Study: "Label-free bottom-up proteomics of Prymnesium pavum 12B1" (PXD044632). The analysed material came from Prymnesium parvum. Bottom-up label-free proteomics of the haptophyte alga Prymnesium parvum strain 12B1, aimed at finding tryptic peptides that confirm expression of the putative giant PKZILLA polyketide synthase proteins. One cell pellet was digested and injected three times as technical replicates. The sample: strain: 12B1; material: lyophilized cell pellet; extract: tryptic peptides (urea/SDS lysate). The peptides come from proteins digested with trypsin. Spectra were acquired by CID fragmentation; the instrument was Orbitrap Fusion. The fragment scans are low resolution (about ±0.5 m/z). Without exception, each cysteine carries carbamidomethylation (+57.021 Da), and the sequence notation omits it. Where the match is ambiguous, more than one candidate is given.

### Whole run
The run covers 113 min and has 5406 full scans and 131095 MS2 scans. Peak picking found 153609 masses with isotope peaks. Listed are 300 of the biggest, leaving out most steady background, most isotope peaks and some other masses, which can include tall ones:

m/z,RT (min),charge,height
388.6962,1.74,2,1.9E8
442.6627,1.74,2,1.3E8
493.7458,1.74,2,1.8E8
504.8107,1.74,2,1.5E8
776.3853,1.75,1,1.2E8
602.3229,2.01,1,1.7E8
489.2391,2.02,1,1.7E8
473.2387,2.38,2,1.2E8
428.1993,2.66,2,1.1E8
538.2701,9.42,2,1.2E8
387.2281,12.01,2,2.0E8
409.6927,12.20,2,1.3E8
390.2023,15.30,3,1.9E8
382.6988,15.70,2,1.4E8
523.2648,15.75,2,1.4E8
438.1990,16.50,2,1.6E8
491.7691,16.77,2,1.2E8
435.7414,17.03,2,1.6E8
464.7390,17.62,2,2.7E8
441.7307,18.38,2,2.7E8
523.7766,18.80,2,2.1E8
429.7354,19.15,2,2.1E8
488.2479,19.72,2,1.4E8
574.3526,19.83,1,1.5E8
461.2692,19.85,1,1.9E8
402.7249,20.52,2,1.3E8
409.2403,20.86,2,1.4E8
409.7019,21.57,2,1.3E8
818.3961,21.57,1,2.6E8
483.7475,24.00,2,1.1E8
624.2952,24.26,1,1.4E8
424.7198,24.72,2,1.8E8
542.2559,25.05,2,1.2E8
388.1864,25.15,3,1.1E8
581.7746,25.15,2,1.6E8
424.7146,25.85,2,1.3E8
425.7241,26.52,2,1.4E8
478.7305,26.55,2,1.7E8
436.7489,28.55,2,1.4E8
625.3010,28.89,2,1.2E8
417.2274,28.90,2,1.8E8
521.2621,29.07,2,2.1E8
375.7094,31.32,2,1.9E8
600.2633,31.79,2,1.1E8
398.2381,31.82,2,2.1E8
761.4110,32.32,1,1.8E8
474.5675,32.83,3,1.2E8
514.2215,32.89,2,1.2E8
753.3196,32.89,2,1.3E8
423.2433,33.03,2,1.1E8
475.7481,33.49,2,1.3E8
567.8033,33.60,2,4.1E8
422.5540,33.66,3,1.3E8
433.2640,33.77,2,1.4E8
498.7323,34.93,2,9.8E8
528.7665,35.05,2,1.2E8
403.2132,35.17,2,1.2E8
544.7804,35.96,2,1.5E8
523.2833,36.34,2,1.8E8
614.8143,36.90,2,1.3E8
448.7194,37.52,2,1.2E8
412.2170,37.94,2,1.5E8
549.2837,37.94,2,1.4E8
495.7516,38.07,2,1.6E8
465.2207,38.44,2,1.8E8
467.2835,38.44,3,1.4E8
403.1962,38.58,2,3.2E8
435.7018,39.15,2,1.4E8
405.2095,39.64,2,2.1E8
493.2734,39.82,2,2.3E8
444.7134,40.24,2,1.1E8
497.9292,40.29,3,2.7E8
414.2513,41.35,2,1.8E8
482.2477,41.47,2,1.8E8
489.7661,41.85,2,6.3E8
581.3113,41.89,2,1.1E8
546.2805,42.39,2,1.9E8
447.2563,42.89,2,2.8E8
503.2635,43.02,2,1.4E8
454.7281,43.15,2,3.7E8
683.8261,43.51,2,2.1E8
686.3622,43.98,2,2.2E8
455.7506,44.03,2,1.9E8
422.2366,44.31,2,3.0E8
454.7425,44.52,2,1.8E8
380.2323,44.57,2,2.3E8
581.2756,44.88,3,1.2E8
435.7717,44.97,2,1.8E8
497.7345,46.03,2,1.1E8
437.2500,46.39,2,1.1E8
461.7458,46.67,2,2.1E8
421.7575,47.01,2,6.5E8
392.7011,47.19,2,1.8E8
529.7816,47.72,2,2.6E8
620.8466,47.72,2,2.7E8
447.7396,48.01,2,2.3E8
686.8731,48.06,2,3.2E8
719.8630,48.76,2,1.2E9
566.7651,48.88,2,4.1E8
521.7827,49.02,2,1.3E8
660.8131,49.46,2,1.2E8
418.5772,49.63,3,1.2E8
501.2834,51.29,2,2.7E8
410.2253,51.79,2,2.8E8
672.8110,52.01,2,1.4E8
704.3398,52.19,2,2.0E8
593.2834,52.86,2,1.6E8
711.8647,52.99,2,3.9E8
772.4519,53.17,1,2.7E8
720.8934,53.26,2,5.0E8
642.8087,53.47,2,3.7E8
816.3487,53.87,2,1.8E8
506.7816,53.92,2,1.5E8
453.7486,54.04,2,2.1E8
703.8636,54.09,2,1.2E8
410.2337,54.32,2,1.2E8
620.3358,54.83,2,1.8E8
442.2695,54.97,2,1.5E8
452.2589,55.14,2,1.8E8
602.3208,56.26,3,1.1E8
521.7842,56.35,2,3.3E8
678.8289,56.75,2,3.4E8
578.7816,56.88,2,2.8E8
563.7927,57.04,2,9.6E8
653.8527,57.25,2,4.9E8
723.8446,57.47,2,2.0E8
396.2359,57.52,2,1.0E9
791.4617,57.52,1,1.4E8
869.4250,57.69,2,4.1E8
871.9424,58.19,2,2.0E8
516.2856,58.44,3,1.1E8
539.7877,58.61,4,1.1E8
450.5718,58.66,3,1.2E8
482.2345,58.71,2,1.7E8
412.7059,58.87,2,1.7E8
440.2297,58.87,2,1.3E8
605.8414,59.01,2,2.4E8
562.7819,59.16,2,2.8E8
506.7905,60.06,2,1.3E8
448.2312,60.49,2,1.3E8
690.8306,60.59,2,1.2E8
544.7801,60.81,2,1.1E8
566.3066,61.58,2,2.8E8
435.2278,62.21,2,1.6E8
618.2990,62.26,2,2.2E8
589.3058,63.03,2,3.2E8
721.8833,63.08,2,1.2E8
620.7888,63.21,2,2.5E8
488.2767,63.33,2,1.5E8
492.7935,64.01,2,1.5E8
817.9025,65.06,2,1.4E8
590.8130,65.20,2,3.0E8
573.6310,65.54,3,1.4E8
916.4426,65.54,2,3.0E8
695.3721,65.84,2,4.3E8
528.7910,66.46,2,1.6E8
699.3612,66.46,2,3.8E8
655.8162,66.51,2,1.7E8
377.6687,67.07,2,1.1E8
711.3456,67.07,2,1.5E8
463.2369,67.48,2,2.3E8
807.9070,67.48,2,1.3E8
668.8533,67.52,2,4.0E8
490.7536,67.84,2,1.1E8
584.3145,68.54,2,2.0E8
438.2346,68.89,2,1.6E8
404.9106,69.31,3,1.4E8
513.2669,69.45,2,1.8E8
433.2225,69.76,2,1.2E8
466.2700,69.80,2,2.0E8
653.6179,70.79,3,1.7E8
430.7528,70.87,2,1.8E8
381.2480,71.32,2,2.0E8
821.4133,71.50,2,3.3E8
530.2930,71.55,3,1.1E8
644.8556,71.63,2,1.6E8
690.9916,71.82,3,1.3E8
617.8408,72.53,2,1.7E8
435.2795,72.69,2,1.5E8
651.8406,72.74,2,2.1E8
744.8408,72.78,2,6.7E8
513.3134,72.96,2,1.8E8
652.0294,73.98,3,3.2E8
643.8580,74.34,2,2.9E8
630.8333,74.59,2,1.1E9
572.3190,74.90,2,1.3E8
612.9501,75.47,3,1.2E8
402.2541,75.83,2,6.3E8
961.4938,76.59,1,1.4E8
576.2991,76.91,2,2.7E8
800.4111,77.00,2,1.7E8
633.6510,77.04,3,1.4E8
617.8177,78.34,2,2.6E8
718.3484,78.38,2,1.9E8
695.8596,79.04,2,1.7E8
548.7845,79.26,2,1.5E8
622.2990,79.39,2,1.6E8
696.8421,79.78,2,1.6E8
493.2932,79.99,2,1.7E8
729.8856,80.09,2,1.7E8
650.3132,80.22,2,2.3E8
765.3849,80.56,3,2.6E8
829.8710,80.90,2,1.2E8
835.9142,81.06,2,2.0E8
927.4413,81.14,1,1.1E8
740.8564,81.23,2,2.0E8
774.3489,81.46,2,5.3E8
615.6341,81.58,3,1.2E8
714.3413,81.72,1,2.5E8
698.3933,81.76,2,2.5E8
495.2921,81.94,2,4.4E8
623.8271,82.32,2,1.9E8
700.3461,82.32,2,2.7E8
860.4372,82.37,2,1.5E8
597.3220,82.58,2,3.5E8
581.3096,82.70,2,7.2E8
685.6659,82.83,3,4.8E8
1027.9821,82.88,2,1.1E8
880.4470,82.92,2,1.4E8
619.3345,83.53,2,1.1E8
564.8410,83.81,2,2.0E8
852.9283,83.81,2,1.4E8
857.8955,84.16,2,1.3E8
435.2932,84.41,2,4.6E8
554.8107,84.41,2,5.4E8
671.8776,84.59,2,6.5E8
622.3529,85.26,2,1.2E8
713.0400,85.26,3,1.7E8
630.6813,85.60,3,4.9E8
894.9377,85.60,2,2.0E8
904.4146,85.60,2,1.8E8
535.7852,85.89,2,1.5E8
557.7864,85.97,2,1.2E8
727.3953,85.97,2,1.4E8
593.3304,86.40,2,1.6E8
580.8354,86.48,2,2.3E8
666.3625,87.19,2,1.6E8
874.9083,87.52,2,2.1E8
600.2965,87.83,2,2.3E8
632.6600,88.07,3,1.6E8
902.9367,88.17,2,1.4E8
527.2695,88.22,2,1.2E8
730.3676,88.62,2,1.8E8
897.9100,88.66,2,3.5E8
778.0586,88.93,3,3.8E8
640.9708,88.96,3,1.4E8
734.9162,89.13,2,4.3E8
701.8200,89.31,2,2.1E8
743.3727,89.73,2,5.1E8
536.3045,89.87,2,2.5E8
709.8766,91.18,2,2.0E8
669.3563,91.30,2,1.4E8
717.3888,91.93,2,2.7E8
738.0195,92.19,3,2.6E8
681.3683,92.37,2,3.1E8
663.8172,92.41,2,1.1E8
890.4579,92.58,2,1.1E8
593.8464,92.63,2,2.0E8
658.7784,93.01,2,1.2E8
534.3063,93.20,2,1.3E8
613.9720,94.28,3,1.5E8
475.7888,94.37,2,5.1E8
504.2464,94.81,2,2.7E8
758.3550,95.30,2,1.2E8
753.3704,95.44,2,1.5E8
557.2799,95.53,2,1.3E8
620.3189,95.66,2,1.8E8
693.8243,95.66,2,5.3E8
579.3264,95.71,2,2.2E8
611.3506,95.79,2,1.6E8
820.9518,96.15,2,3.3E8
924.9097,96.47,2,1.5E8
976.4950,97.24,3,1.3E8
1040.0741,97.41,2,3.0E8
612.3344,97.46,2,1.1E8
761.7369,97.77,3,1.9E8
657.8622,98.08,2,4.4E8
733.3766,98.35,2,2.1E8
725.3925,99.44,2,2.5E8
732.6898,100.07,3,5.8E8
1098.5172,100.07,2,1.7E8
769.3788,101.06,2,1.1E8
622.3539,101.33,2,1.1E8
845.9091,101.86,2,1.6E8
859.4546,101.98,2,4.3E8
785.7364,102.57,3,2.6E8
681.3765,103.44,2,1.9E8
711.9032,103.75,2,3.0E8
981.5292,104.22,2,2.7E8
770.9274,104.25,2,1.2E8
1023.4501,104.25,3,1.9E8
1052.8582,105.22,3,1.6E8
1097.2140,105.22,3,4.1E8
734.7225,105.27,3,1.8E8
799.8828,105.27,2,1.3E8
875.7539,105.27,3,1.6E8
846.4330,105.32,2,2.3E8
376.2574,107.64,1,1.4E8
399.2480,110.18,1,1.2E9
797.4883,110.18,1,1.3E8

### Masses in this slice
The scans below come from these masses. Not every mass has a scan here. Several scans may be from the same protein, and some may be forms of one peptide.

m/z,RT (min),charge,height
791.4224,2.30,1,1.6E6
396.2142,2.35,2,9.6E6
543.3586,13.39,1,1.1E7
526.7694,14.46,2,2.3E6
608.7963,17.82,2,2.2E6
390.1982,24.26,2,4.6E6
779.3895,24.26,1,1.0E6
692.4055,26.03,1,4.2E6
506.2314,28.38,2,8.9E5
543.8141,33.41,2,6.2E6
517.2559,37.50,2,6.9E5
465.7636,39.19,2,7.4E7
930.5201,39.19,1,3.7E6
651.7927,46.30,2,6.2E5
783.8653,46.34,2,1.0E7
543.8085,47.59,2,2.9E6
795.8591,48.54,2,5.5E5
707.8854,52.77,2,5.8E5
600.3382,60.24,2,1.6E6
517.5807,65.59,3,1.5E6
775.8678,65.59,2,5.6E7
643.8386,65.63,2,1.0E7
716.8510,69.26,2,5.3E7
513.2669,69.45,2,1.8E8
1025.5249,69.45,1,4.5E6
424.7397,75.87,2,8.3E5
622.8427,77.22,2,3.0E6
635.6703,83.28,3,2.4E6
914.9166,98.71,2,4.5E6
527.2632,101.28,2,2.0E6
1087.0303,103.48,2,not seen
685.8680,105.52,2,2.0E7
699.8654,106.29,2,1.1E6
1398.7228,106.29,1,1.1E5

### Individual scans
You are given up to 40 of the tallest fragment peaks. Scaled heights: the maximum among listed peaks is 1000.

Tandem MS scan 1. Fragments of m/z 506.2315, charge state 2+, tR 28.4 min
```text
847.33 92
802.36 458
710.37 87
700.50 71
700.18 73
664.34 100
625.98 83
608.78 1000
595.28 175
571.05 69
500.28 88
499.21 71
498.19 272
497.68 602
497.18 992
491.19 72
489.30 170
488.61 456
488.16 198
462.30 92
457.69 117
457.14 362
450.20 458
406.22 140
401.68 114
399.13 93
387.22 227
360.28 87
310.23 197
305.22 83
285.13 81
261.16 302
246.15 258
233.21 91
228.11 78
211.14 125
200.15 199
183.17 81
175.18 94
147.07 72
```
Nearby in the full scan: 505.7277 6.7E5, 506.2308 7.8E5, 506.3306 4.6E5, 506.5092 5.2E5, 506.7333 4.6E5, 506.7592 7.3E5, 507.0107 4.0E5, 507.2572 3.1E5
Leading candidate: EATDGDIYK (confidence 90%)
Annotated peaks: 147.07 = y1; 183.17 = b2-H2O; 310.23 = y2; 399.13 = b4-H2O; 406.22 = y3-NH3 or y7++; 497.18 = p-H2O++; 571.05 = b6-H2O; 595.28 = y5; 710.37 = y6; 847.33 = b8-H2O

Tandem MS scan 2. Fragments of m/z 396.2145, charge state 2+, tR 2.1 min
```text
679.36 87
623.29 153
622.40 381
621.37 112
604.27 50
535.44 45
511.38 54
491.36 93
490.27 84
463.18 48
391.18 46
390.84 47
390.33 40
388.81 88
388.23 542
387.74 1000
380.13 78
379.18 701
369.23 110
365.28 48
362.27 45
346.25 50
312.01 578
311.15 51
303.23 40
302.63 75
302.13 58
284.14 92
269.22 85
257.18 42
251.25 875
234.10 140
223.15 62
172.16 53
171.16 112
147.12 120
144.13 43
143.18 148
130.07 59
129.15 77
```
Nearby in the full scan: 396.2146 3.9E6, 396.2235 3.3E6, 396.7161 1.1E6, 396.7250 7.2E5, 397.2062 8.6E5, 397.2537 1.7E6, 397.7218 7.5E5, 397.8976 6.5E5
Leading candidate: LGSAATGSK (confidence 95%)
Annotated peaks: 129.15 = y1-H2O; 143.18 = a2; 147.12 = y1; 171.16 = b2; 234.10 = y2; 463.18 = y5; 604.27 = y7-NH3; 621.37 = y7

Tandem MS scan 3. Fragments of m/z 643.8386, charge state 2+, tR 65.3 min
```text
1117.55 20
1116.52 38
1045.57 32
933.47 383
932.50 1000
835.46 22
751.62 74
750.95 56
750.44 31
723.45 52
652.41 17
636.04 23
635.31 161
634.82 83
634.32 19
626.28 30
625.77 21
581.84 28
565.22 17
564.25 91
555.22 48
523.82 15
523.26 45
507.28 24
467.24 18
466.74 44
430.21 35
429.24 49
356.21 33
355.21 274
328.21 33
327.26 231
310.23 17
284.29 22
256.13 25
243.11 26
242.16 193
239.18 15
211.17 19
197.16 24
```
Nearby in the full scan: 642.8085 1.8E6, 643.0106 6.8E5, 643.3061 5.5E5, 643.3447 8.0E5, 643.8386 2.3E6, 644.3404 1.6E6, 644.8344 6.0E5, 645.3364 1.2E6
Leading candidate: VAALPSLAGCEAK (confidence 99%)
Annotated peaks: 242.16 = b3; 327.26 = a4; 355.21 = b4; 356.21 = b4 13C; 466.74 = y9++; 507.28 = y4; 523.26 = y10++; 564.25 = y5; 565.22 = y5 13C; 634.82 = p-H2O++; 635.31 = y6; 652.41 = b7; 723.45 = b8; 835.46 = y8; 932.50 = y9; 933.47 = y9 13C; 1045.57 = y10; 1116.52 = y11; 1117.55 = y11 13C

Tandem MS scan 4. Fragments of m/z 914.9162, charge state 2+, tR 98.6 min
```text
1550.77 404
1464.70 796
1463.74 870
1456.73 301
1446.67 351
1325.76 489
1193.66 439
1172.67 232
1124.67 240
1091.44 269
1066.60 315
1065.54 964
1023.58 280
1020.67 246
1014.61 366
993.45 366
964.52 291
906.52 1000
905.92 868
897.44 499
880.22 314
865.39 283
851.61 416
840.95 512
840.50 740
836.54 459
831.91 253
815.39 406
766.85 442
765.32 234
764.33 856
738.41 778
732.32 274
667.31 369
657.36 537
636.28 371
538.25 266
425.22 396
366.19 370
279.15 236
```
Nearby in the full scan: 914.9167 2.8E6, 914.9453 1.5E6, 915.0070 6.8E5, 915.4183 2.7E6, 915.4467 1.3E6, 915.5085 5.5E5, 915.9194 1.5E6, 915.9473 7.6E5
Leading candidate: unknown

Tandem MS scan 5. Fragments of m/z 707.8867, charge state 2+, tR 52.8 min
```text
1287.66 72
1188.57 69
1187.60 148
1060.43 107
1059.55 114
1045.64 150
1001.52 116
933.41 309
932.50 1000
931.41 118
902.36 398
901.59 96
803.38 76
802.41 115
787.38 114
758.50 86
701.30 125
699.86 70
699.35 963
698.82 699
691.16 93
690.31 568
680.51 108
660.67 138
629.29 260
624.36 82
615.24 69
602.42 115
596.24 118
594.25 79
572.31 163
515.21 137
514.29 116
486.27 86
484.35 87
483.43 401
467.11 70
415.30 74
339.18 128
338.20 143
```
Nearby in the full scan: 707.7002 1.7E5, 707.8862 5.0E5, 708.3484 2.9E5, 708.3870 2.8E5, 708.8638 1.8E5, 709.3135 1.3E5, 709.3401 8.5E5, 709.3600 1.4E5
Against scan 3, the neutral mass is about 128.10 Da heavier. The peaks in common include scan 3's y9, y9++ and y10. Moved by the same mass: that scan's b4 to 483.43 (b5 here).
Leading candidate: KVAALPSLAGCEAK (confidence 60%)
Annotated peaks: 467.11 = y9++; 483.43 = b5; 484.35 = b5 13C; 594.25 = y12++; 699.35 = p-H2O++; 932.50 = y9; 933.41 = y9 13C; 1045.64 = y10; 1187.60 = y12; 1188.57 = y12 13C

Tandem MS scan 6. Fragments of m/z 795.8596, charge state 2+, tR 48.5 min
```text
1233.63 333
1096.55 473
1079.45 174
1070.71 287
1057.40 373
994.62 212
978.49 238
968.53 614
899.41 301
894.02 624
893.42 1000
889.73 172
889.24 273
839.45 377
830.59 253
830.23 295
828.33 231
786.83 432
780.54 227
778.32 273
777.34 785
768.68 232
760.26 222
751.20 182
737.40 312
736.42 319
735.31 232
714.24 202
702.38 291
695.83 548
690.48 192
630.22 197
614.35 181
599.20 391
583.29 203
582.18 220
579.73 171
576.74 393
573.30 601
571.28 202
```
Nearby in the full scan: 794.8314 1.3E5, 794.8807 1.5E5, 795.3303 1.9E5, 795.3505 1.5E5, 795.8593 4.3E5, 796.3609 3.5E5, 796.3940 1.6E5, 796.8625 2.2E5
Leading candidate: AEYMQEHEGEVLR (confidence 99%)
Annotated peaks: 573.30 = y5; 614.35 = y10++; 695.83 = y11++; 702.38 = y6; 735.31 = b6-NH3; 760.26 = y12++; 786.83 = p-H2O++; 839.45 = y7; 889.24 = b7; 968.53 = y8; 1057.40 = b9-H2O; 1096.55 = y9

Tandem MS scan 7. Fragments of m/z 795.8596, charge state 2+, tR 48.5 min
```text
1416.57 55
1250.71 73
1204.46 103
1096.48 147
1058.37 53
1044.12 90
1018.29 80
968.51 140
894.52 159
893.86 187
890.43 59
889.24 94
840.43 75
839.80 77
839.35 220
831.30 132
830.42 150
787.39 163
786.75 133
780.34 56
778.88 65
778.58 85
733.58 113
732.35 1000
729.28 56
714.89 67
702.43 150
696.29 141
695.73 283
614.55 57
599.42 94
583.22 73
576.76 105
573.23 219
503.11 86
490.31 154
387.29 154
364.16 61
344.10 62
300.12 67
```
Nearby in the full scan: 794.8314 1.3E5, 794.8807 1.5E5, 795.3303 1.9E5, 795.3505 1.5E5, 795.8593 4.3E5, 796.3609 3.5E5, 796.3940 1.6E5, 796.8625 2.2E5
The same precursor as scan 6 and at about the same time. The peaks in common include that scan's b7, y5, y6, y7, y8, y9, y10++ and y11++.
Leading candidate: AEYMQEHEGEVLR (confidence 99%)
Annotated peaks: 364.16 = b3; 387.29 = y3; 573.23 = y5; 614.55 = y10++; 695.73 = y11++; 702.43 = y6; 786.75 = p-H2O++; 839.35 = y7; 889.24 = b7; 890.43 = b7 13C; 968.51 = y8; 1018.29 = b8; 1058.37 = b9-NH3; 1096.48 = y9; 1204.46 = b10; 1416.57 = b12

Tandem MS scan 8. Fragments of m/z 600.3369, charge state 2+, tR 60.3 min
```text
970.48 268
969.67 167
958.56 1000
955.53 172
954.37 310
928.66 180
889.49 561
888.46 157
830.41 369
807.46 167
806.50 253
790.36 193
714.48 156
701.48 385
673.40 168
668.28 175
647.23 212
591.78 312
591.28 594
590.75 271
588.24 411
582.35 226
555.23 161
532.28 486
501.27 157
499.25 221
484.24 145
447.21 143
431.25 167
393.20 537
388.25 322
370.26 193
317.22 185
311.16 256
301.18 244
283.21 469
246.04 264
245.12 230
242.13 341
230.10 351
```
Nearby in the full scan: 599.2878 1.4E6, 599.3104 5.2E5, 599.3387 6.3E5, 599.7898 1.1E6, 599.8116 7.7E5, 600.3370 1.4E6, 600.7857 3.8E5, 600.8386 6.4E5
Leading candidate: LQQELSLAAAR (confidence 99%)
Annotated peaks: 242.13 = b2; 246.04 = y2; 317.22 = y3; 370.26 = b3; 388.25 = y4; 484.24 = y5-NH3; 499.25 = b4; 501.27 = y5; 588.24 = y6; 591.28 = p-H2O++; 701.48 = y7; 830.41 = y8; 954.37 = b9; 955.53 = b9 13C; 958.56 = y9

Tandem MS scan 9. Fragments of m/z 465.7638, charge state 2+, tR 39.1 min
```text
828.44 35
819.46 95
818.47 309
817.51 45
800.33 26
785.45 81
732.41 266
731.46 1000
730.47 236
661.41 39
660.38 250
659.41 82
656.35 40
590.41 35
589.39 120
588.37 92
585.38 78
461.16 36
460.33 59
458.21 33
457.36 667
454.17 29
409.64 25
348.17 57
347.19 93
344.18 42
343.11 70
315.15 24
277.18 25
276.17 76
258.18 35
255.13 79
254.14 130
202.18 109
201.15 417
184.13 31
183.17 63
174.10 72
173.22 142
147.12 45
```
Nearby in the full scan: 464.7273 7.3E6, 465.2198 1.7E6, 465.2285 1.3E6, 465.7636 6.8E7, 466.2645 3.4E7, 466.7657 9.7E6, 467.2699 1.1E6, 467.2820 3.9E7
Leading candidate: LSAAQLAEK (confidence 99%)
Annotated peaks: 147.12 = y1; 173.22 = a2; 183.17 = b2-H2O; 201.15 = b2; 254.14 = b3-H2O; 258.18 = y2-H2O; 276.17 = y2; 343.11 = b4; 347.19 = y3; 454.17 = b5-NH3; 460.33 = y4; 588.37 = y5; 659.41 = y6; 730.47 = y7; 817.51 = y8

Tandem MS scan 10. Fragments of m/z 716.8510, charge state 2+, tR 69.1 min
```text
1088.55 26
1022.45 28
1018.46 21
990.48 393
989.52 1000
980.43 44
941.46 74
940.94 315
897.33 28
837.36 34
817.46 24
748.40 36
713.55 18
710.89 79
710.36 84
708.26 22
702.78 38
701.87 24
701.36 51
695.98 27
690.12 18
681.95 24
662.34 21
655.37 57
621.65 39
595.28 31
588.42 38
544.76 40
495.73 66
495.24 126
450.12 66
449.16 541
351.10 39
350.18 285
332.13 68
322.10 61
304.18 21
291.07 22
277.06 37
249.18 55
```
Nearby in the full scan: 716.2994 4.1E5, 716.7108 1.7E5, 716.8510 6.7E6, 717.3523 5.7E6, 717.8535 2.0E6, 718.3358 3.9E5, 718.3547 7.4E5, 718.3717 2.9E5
Leading candidate: unassigned

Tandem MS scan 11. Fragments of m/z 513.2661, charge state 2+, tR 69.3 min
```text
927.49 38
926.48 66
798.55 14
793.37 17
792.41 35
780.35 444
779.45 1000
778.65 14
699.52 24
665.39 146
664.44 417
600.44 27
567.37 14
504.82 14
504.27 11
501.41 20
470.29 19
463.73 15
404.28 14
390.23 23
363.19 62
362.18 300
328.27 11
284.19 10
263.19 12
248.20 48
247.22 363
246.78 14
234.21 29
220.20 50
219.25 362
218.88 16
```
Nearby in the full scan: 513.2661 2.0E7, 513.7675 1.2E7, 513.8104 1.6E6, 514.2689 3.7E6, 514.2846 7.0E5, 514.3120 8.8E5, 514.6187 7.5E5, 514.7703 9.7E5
Leading candidate: VFDPYGLSK (confidence 99%)
Annotated peaks: 219.25 = a2; 234.21 = y2; 247.22 = b2; 362.18 = b3; 363.19 = b3 13C; 390.23 = y7++; 664.44 = y6; 665.39 = y6 13C; 779.45 = y7; 780.35 = y7 13C; 792.41 = b7; 793.37 = b7 13C; 926.48 = y8; 927.49 = y8 13C

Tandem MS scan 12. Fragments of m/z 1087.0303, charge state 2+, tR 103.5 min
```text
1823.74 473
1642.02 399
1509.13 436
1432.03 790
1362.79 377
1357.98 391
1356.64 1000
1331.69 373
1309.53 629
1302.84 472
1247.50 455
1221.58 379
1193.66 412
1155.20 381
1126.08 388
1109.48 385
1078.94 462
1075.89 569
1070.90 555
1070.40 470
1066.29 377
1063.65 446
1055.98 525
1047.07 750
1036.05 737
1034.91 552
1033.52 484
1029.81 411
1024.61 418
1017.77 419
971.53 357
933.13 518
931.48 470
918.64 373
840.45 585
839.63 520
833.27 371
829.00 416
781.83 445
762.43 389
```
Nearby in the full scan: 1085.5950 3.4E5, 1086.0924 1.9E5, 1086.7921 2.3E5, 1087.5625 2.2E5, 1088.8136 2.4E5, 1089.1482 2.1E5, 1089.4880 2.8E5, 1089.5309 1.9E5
Leading candidate: M[Oxidation]LGFVHGLRSCSSWAHRR (confidence 60%)
Annotated peaks: 1302.84 = y10

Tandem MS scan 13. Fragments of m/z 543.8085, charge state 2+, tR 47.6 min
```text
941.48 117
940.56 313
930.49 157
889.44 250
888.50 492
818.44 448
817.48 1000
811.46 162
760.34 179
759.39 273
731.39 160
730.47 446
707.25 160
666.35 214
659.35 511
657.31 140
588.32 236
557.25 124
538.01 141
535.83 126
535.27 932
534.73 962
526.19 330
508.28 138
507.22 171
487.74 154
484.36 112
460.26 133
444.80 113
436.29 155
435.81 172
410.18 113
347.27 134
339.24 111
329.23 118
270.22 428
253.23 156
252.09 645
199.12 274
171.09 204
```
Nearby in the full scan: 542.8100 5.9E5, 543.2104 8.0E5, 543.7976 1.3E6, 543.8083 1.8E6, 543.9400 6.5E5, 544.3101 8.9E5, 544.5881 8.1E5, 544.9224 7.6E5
Relative to scan 9, this peptide measures about 156.09 Da heavier. The peaks in common include scan 9's y3, y4, y5, y6, y7 and y8.
Leading candidate: [Formyl]-KLSAAQLAEK (confidence 90%)
Annotated peaks: 252.09 = b2-H2O; 270.22 = b2; 329.23 = a3 or y3-H2O; 339.24 = b3-H2O; 347.27 = y3; 410.18 = b4-H2O; 460.26 = y4; 534.73 = p-H2O++; 588.32 = y5; 659.35 = y6; 730.47 = y7; 731.39 = y7 13C; 811.46 = b8; 817.48 = y8; 818.44 = y8 13C; 930.49 = y9; 940.56 = b9; 941.48 = b9 13C

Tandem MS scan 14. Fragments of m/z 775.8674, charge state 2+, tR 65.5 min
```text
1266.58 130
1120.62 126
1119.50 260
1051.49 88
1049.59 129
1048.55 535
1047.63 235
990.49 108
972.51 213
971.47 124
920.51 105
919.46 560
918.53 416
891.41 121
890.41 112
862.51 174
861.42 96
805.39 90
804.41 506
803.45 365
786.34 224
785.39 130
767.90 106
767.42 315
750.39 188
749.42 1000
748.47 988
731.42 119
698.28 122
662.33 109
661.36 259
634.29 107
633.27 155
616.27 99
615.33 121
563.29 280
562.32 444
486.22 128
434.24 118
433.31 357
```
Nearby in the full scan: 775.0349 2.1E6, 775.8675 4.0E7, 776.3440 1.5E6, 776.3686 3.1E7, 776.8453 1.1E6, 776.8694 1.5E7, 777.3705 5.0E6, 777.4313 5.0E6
Leading candidate: GVESMEGISVETANK (confidence 99%)
Annotated peaks: 433.31 = y4; 434.24 = y4 13C; 486.22 = b5-H2O; 562.32 = y5; 615.33 = b6-H2O; 633.27 = b6; 661.36 = y6; 662.33 = y6 13C; 731.42 = y7-NH3; 748.47 = y7; 785.39 = b8-H2O; 803.45 = b8; 861.42 = y8; 890.41 = b9; 918.53 = y9; 971.47 = b10-H2O; 1047.63 = y10

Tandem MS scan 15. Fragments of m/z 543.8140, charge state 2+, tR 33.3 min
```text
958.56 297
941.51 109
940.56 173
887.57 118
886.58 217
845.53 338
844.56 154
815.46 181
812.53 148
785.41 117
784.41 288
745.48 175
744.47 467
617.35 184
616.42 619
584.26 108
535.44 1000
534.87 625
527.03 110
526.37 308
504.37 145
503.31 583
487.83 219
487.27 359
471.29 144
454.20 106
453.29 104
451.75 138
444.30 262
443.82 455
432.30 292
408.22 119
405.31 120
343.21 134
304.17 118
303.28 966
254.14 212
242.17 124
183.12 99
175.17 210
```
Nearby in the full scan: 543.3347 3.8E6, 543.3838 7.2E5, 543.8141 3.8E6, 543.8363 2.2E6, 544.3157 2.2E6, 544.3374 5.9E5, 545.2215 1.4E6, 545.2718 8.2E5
Compared with scan 9, this peptide measures about 156.10 Da heavier. The peaks in common include scan 9's b4. Shifted by that mass: scan 9's y1 to 303.28 (y2 here), y2 to 432.30 (y3 here), y3 to 503.31 (y4 here), y4 to 616.42 (y5 here), y5 to 744.47 (y6 here).
Leading candidate: LSAAQLAEKR (confidence 99%)
Annotated peaks: 175.17 = y1; 183.12 = b2-H2O; 254.14 = b3-H2O; 303.28 = y2; 343.21 = b4; 408.22 = y7++; 432.30 = y3; 443.82 = y8++; 453.29 = b5-H2O; 454.20 = b5-NH3; 471.29 = b5; 487.27 = y9++; 503.31 = y4; 504.37 = y4 13C; 534.87 = p-H2O++; 584.26 = b6; 616.42 = y5; 617.35 = y5 13C; 744.47 = y6; 745.48 = y6 13C; 784.41 = b8; 785.41 = b8 13C; 815.46 = y7; 886.58 = y8; 887.57 = y8 13C

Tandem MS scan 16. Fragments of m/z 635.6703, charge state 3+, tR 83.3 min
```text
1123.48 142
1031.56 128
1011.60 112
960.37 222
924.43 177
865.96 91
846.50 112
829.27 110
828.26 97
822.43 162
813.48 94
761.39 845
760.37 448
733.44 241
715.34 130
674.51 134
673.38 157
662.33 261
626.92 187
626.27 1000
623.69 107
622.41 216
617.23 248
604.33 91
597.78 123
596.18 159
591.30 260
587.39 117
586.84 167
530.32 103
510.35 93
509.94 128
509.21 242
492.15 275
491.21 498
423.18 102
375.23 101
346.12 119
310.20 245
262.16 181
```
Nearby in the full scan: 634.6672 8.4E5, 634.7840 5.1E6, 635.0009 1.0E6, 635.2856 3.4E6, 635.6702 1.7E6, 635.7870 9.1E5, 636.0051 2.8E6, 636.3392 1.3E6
Leading candidate: LYNKPDSAVALAADTLSR (confidence 99%)
Annotated peaks: 262.16 = y2; 375.23 = y3; 491.21 = a4; 509.21 = y10++; 530.32 = b10++; 586.84 = b11++; 591.30 = y5; 622.41 = b12++; 662.33 = y6; 715.34 = b14++ or y7-H2O; 733.44 = y7; 813.48 = b16-H2O++; 822.43 = b16++; 846.50 = y8; 865.96 = b17++

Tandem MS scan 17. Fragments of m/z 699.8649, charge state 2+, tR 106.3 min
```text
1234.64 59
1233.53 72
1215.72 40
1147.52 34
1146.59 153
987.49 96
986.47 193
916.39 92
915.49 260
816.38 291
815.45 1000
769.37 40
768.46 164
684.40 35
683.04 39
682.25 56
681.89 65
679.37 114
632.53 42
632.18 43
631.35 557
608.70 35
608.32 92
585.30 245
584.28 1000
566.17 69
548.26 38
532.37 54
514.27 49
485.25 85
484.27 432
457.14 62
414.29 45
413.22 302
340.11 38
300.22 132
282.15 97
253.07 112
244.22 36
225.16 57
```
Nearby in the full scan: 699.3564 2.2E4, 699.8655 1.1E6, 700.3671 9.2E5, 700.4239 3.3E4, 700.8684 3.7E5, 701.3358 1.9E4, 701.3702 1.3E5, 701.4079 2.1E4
Leading candidate: [Formyl]-LTGIAFALPFSSF (confidence 90%)
Annotated peaks: 225.16 = b2-H2O; 253.07 = y2; 282.15 = b3-H2O; 300.22 = b3; 340.11 = y3; 413.22 = b4; 414.29 = b4 13C; 484.27 = b5; 485.25 = b5 13C; 566.17 = y5-H2O; 584.28 = y5; 585.30 = y5 13C; 631.35 = b6; 632.18 = b6 13C; 679.37 = y6-H2O; 684.40 = b7-H2O; 768.46 = y7; 769.37 = y7 13C; 815.45 = b8; 816.38 = b8 13C; 915.49 = y8; 916.39 = y8 13C; 986.47 = y9; 987.49 = y9 13C; 1146.59 = b11; 1147.52 = b11 13C; 1215.72 = b12-H2O; 1233.53 = b12; 1234.64 = b12 13C

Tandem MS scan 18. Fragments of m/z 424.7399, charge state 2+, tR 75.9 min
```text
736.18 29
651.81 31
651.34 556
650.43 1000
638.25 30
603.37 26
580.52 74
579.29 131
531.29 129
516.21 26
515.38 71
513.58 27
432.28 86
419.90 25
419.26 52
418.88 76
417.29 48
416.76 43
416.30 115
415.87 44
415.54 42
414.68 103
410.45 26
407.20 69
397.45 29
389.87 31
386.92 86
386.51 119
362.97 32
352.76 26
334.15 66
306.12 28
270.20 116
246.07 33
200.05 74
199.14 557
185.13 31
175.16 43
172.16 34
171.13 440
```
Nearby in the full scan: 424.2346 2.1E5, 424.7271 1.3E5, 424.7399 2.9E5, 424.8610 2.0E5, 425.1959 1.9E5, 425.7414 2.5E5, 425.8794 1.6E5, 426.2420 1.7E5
Leading candidate: VVAFWAR (confidence 99%)
Annotated peaks: 171.13 = a2; 175.16 = y1; 199.14 = b2; 246.07 = y2; 270.20 = b3; 417.29 = b4; 432.28 = y3; 579.29 = y4; 603.37 = b5; 650.43 = y5; 651.34 = y5 13C

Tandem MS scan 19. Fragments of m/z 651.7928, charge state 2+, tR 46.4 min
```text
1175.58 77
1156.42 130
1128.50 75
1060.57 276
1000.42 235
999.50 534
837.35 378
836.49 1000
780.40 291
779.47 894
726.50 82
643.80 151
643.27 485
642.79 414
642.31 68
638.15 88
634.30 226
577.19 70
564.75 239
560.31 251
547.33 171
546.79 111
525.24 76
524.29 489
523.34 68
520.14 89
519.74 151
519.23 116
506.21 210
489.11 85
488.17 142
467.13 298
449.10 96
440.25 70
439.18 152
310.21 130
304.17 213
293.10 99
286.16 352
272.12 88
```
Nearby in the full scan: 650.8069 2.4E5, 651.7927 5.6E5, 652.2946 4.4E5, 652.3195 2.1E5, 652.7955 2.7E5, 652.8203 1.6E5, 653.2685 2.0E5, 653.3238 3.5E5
Leading candidate: SSEYGPGTDVYK (confidence 99%)
Annotated peaks: 286.16 = b3-H2O; 293.10 = y2-NH3; 304.17 = b3; 310.21 = y2; 439.18 = a4; 449.10 = b4-H2O; 467.13 = b4; 506.21 = b5-H2O; 524.29 = y4; 525.24 = y4 13C; 564.75 = y10++; 643.27 = p-H2O++; 779.47 = y7; 780.40 = y7 13C; 836.49 = y8; 837.35 = y8 13C; 999.50 = y9; 1000.42 = y9 13C; 1156.42 = b11

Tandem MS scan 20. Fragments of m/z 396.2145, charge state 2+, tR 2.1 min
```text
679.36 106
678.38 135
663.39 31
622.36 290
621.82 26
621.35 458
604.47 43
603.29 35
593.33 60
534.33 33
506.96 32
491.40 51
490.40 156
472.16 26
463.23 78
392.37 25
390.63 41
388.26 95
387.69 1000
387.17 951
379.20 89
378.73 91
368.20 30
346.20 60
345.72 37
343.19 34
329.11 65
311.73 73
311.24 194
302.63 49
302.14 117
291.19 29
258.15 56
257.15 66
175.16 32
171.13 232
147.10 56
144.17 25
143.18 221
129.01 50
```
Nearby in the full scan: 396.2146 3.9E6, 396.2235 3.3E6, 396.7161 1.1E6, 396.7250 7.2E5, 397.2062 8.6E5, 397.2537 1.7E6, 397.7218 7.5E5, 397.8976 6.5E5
The same precursor as scan 2 and at about the same time. Recurring here: that scan's b2, y1, y5 and y7.
Leading candidate: LGSAATGSK (confidence 99%)
Annotated peaks: 129.01 = y1-H2O; 143.18 = a2; 147.10 = y1; 171.13 = b2; 258.15 = b3; 291.19 = y3; 302.14 = y7-H2O++; 311.24 = y7++ or b4-H2O; 329.11 = b4; 387.69 = p-H2O++; 392.37 = y4; 463.23 = y5; 534.33 = y6; 603.29 = y7-H2O; 621.35 = y7; 678.38 = y8

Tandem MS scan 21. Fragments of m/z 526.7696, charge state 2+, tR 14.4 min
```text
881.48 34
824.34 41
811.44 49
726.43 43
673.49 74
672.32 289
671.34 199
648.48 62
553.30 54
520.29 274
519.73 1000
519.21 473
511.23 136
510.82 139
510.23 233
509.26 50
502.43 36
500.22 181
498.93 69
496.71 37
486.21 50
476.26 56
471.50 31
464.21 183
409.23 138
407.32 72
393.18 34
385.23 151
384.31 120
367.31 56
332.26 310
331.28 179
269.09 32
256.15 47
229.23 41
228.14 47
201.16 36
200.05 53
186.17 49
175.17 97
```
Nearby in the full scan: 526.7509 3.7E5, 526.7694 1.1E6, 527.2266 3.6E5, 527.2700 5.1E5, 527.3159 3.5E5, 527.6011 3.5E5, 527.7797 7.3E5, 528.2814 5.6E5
Leading candidate: unassigned

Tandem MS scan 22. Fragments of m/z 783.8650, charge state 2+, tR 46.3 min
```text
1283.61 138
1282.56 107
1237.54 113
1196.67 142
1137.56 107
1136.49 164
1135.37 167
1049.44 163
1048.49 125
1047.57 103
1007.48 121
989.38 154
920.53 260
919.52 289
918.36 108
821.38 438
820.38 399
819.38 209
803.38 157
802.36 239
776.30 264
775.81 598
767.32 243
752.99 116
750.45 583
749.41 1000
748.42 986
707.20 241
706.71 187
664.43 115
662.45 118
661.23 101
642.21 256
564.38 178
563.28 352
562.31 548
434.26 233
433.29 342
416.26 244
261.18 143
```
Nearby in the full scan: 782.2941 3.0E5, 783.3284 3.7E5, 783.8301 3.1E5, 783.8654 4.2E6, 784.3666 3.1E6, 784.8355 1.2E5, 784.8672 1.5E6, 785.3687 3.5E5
Against scan 14, this peptide measures about 16.00 Da heavier. The peaks in common include that scan's y4, y5, y6, y7 and y10. Shifted by that mass: scan 14's b8 to 819.38.
Leading candidate: GVESM[Oxidation]EGISVETANK (confidence 99%)
Annotated peaks: 261.18 = y2; 416.26 = y4-NH3; 433.29 = y4; 562.31 = y5; 661.23 = y6; 748.42 = y7; 775.81 = p-NH3++; 819.38 = b8; 1047.57 = y10

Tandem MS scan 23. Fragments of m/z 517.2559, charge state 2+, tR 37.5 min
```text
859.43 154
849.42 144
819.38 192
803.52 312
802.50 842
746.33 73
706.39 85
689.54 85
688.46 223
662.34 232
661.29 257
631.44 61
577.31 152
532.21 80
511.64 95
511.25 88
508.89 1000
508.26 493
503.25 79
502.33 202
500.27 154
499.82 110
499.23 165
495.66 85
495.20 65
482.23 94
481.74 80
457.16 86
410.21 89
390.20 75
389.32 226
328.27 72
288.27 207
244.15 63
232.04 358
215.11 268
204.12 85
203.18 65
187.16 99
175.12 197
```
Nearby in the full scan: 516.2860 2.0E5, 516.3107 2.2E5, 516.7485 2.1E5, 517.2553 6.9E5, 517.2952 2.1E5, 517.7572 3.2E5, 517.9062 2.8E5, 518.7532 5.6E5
Leading candidate: ACNGELTIR (confidence 99%)
Annotated peaks: 175.12 = y1; 204.12 = a2; 215.11 = b2-NH3; 232.04 = b2; 288.27 = y2; 328.27 = b3-H2O; 389.32 = y3; 390.20 = y3 13C; 481.74 = y8++; 502.33 = y4; 503.25 = y4 13C; 508.26 = p-H2O++; 532.21 = b5; 631.44 = y5; 688.46 = y6; 689.54 = y6 13C; 746.33 = b7; 802.50 = y7; 803.52 = y7 13C; 859.43 = b8

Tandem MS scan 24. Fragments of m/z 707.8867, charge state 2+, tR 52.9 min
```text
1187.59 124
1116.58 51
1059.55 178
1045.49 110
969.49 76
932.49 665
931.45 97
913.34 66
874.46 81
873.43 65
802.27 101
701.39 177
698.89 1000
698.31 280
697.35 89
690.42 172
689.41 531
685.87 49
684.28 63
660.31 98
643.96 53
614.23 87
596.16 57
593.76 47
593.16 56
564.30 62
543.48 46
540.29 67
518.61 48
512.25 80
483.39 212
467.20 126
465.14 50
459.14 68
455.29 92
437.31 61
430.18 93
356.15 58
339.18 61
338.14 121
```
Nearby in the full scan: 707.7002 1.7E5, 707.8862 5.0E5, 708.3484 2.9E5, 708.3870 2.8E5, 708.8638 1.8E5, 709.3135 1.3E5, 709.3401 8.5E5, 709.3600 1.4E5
Against scan 3, the neutral mass is about 128.10 Da heavier. Recurring here: scan 3's y5, y9, y9++, y10 and y11. Shifted by that mass: scan 3's b4 to 483.39 (b5 here).
Leading candidate: KVAALPSLAGCEAK (confidence 90%)
Annotated peaks: 455.29 = a5; 465.14 = b5-H2O; 467.20 = y9++; 483.39 = b5; 564.30 = y5; 643.96 = y13++; 698.89 = p-H2O++; 932.49 = y9; 1045.49 = y10; 1116.58 = y11; 1187.59 = y12

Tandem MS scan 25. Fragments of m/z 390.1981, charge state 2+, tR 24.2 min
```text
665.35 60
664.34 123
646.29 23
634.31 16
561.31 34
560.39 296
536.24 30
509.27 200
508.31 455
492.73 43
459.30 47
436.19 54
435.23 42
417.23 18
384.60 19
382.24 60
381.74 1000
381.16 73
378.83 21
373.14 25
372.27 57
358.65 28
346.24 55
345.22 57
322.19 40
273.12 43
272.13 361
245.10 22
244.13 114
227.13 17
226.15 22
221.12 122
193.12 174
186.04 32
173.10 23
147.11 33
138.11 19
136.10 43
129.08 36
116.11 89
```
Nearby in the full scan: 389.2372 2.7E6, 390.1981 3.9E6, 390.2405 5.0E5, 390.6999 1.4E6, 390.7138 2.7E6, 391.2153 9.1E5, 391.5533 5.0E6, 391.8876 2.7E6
Leading candidate: DGVYTKP (confidence 99%)
Annotated peaks: 116.11 = y1; 136.10 = Y immonium; 173.10 = b2; 226.15 = y2-H2O; 244.13 = y2 or a3; 272.13 = b3; 345.22 = y3; 381.16 = p-H2O++; 417.23 = b4-H2O; 435.23 = b4; 508.31 = y4; 509.27 = y4 13C; 536.24 = b5; 664.34 = y6 or b6

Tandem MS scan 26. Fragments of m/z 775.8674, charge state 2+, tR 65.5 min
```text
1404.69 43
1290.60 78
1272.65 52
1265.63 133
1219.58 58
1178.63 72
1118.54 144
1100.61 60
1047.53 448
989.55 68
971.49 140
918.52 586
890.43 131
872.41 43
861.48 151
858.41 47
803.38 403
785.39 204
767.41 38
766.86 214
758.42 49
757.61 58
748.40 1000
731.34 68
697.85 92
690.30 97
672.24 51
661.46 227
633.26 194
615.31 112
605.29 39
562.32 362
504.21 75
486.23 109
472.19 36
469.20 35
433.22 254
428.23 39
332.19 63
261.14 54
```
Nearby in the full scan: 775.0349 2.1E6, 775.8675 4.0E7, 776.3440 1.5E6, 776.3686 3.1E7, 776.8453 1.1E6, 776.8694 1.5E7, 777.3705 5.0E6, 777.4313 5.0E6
Same precursor as scan 14 and at about the same time. The peaks in common include scan 14's b9, y4, y5, y6, y7, y8, y9 and y10.
Leading candidate: GVESMEGISVETANK (confidence 99%)
Annotated peaks: 261.14 = y2; 332.19 = y3; 433.22 = y4; 486.23 = b5-H2O; 504.21 = b5; 562.32 = y5; 605.29 = a6; 615.31 = b6-H2O; 633.26 = b6; 661.46 = y6; 672.24 = b7-H2O; 690.30 = b7; 697.85 = y13++; 731.34 = y7-NH3; 748.40 = y7; 766.86 = p-H2O++; 785.39 = b8-H2O; 803.38 = b8; 861.48 = y8; 872.41 = b9-H2O; 890.43 = b9; 918.52 = y9; 971.49 = b10-H2O; 989.55 = b10; 1047.53 = y10; 1100.61 = b11-H2O; 1118.54 = b11; 1178.63 = y11; 1219.58 = b12; 1265.63 = y12; 1272.65 = b13-H2O; 1290.60 = b13; 1404.69 = b14

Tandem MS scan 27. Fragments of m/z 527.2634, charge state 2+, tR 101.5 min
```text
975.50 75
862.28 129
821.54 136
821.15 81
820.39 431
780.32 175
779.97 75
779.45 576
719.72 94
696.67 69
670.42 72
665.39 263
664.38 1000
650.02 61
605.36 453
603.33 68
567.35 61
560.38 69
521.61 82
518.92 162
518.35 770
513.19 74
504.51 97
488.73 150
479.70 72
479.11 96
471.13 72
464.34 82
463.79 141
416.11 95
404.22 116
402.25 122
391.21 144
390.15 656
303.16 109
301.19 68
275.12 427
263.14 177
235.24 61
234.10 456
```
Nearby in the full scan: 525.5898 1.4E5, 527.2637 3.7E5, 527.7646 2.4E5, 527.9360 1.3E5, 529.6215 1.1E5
Relative to scan 11, this peptide measures about 27.99 Da heavier. Shared peaks include scan 11's y2, y6 and y7. Shifted by that mass: scan 11's b2 to 275.12, b3 to 390.15, b7 to 820.39.
Leading candidate: [Formyl]-VFDPYGLSK (confidence 85%)
Annotated peaks: 234.10 = y2; 275.12 = b2; 390.15 = b3; 391.21 = b3 13C; 404.22 = y4; 463.79 = y8++; 518.35 = p-H2O++; 567.35 = y5; 664.38 = y6; 665.39 = y6 13C; 779.45 = y7; 820.39 = b7

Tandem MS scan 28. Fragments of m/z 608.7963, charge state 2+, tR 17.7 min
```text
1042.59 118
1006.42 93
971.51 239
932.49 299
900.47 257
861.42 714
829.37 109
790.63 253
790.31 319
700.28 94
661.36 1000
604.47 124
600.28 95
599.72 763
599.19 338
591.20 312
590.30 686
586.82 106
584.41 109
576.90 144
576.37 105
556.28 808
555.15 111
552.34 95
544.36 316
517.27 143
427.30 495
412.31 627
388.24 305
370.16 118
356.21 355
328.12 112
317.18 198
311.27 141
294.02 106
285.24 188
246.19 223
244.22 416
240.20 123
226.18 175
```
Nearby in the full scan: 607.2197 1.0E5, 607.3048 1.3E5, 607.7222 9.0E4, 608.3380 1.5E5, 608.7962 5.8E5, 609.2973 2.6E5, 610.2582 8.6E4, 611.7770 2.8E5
Leading candidate: AAAAAAEGSEAAAR (confidence 99%)
Annotated peaks: 246.19 = y2; 285.24 = b4; 317.18 = y3; 356.21 = b5; 370.16 = y4-H2O; 388.24 = y4; 427.30 = b6; 517.27 = y5; 556.28 = b7; 599.72 = p-H2O++; 604.47 = y6; 661.36 = y7; 700.28 = b9; 790.31 = y8; 829.37 = b10; 861.42 = y9; 900.47 = b11; 932.49 = y10; 971.51 = b12; 1042.59 = b13

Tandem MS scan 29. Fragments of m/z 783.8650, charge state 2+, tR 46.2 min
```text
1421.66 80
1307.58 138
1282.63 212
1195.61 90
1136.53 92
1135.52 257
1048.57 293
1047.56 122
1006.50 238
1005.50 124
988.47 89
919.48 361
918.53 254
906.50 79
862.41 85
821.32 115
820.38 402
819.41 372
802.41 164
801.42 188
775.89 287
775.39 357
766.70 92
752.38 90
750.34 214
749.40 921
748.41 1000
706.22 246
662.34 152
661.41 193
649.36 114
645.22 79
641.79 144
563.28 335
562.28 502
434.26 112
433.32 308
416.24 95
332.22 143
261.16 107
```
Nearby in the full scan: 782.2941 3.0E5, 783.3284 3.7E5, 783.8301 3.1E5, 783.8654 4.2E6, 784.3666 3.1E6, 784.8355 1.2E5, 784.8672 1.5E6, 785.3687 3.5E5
Same precursor as scan 22 and at about the same time. Recurring here: scan 22's b8, y2, y4, y5, y6, y7 and y10.
Leading candidate: GVESM[Oxidation]EGISVETANK (confidence 99%)
Annotated peaks: 261.16 = y2; 332.22 = y3; 416.24 = y4-NH3; 433.32 = y4; 434.26 = y4 13C; 562.28 = y5; 641.79 = y12++; 649.36 = b6; 661.41 = y6; 706.22 = b7; 748.41 = y7; 801.42 = b8-H2O; 819.41 = b8; 906.50 = b9; 918.53 = y9; 1005.50 = b10; 1047.56 = y10

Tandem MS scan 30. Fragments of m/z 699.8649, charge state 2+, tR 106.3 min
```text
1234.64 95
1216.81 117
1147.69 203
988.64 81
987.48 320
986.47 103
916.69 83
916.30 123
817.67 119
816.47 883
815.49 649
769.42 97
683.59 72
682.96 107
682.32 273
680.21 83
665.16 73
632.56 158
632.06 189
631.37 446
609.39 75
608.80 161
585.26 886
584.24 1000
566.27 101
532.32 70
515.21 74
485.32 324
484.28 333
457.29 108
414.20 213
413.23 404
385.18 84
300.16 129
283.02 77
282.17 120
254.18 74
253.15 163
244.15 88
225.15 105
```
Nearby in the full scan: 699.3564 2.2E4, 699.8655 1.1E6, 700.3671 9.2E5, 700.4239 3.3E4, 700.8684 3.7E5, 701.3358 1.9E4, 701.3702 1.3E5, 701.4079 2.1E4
Same precursor as scan 17 and at about the same time. The peaks in common include scan 17's b3, b4, b5, b6, b8, y2, y5 and y9.
Leading candidate: [Formyl]-LTGIAFALPFSSF (confidence 90%)
Annotated peaks: 225.15 = b2-H2O; 253.15 = y2; 282.17 = b3-H2O; 300.16 = b3; 385.18 = a4; 413.23 = b4; 484.28 = b5; 566.27 = y5-H2O; 584.24 = y5; 631.37 = b6; 815.49 = b8; 986.47 = y9

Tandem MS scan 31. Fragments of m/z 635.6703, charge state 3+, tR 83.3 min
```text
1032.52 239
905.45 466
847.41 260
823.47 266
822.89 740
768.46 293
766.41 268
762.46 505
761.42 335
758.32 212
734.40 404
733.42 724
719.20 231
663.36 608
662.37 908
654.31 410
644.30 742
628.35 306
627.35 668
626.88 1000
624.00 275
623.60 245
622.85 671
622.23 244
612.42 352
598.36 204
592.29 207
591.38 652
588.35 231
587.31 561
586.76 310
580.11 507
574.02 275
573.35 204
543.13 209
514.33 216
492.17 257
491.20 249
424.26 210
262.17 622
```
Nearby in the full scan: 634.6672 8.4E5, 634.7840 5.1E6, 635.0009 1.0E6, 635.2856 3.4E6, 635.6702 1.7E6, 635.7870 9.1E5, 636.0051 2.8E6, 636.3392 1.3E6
Same precursor as scan 16 and at about the same time. Recurring here: scan 16's b11++, b12++, b16++, y2, y5, y6 and y7.
Leading candidate: LYNKPDSAVALAADTLSR (confidence 90%)
Annotated peaks: 262.17 = y2; 573.35 = y5-H2O; 587.31 = b11++; 591.38 = y5; 592.29 = y5 13C; 598.36 = b5-H2O or y17+++; 622.23 = b12++; 662.37 = y6; 733.42 = y7; 734.40 = y7 13C; 758.32 = y15++; 822.89 = b16++

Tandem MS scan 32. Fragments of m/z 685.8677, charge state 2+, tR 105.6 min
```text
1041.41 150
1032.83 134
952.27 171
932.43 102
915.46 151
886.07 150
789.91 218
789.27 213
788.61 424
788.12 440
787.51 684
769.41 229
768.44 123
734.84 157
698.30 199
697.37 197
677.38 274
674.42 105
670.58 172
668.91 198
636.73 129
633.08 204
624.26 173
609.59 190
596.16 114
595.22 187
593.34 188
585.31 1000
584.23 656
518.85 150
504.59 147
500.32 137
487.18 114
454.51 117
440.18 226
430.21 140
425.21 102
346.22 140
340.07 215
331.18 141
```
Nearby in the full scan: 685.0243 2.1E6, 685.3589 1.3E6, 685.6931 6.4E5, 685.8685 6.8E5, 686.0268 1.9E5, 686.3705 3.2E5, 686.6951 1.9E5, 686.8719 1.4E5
Against scan 17, this peptide measures about 27.99 Da lighter. The peaks in common include that scan's y3, y5, y7 and y8. Moved by the same mass: that scan's b8 to 787.51.
Leading candidate: LTGIAFALPFSSF (confidence 99%)
Annotated peaks: 340.07 = y3; 487.18 = y4; 584.23 = y5; 585.31 = b6-H2O; 674.42 = b7; 697.37 = y6; 768.44 = y7; 769.41 = b8-H2O; 787.51 = b8; 915.46 = y8

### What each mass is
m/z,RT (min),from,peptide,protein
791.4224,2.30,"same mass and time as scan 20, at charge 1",LGSAATGSK,ribose-5-phosphate isomerase (A0AB34JFN7)
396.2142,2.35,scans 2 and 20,LGSAATGSK,ribose-5-phosphate isomerase (A0AB34JFN7)
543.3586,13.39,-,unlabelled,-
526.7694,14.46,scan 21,unlabelled,-
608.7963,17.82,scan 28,AAAAAAEGSEAAAR,Uncharacterized protein (A0AB34ICN8)
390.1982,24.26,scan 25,DGVYTKP,ribose-5-phosphate isomerase (A0AB34JFN7)
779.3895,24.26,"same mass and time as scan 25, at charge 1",DGVYTKP,ribose-5-phosphate isomerase (A0AB34JFN7)
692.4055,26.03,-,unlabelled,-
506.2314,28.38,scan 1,EATDGDIYK,Protein transport protein SEC23 (A0AB34IP75)
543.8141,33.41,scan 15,LSAAQLAEKR,Uncharacterized protein (A0AB34K9H1)
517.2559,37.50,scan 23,ACNGELTIR,Bromo domain-containing protein (A0AB34IVN7)
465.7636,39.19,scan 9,LSAAQLAEK,Uncharacterized protein (A0AB34K9H1)
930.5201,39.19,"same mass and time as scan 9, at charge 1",LSAAQLAEK,Uncharacterized protein (A0AB34K9H1)
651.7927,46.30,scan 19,SSEYGPGTDVYK,Protein transport protein SEC23 (A0AB34IP75)
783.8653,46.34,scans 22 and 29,GVESM[Oxidation]EGISVETANK,Uncharacterized protein (A0AB34K9H1)
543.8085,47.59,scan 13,[Formyl]-KLSAAQLAEK,Uncharacterized protein (A0AB34K9H1)
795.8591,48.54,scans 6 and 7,AEYMQEHEGEVLR,Uncharacterized protein (A0AB34K449)
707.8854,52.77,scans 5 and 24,KVAALPSLAGCEAK,ribose-5-phosphate isomerase (A0AB34JFN7)
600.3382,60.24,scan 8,LQQELSLAAAR,Uncharacterized protein (A0AB34ICN8)
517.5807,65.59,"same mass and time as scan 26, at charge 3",GVESMEGISVETANK,Uncharacterized protein (A0AB34K9H1)
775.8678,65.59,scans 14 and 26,GVESMEGISVETANK,Uncharacterized protein (A0AB34K9H1)
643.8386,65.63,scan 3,VAALPSLAGCEAK,ribose-5-phosphate isomerase (A0AB34JFN7)
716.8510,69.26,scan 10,unlabelled,-
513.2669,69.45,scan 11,VFDPYGLSK,Uncharacterized protein (A0AB34K9H1)
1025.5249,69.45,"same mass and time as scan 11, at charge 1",VFDPYGLSK,Uncharacterized protein (A0AB34K9H1)
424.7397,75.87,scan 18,VVAFWAR,Uncharacterized protein (A0AB34ICN8)
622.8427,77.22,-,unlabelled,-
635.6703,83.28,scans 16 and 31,LYNKPDSAVALAADTLSR,Bromo domain-containing protein (A0AB34IVN7)
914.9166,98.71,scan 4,unlabelled,-
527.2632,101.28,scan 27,[Formyl]-VFDPYGLSK,Uncharacterized protein (A0AB34K9H1)
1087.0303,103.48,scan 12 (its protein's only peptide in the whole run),M[Oxidation]LGFVHGLRSCSSWAHRR (uncertain),"Telomerase reverse transcriptase (A0AB34K4T7), if the peptide is right (rests on one peptide)"
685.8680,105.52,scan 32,LTGIAFALPFSSF,Uncharacterized protein (A0AB34K9H1)
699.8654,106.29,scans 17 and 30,[Formyl]-LTGIAFALPFSSF,Uncharacterized protein (A0AB34K9H1)
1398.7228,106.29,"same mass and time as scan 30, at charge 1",[Formyl]-LTGIAFALPFSSF,Uncharacterized protein (A0AB34K9H1)

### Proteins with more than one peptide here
- Scans 1 and 19: 2 peptides of Protein transport protein SEC23 (AB1Y20_010625, A0AB34IP75). These scans cover residues 530-538 and 953-964 of its 1022 residues.
- Scans 2, 3, 20, 24 and 25: 4 peptides of ribose-5-phosphate isomerase (AB1Y20_023085, A0AB34JFN7). These scans cover residues 189-202, 205-213 and 272-278 of its 278 residues. Scan 5 may belong here too.
- Scans 8, 18 and 28: 3 peptides of Uncharacterized protein (AB1Y20_016215, A0AB34ICN8). These scans cover residues 361-371, 449-462 and 707-713 of its 843 residues.
- Scans 9, 11, 13, 14, 15, 17, 22, 26, 27, 29, 30 and 32: 6 peptides of Uncharacterized protein (AB1Y20_000587, A0AB34K9H1). These scans cover residues 30-53, 169-179 and 215-227 of its 227 residues.
- Scans 16, 23 and 31: 2 peptides of Bromo domain-containing protein (AB1Y20_007662, A0AB34IVN7). These scans cover residues 9-17 and 385-402 of its 684 residues.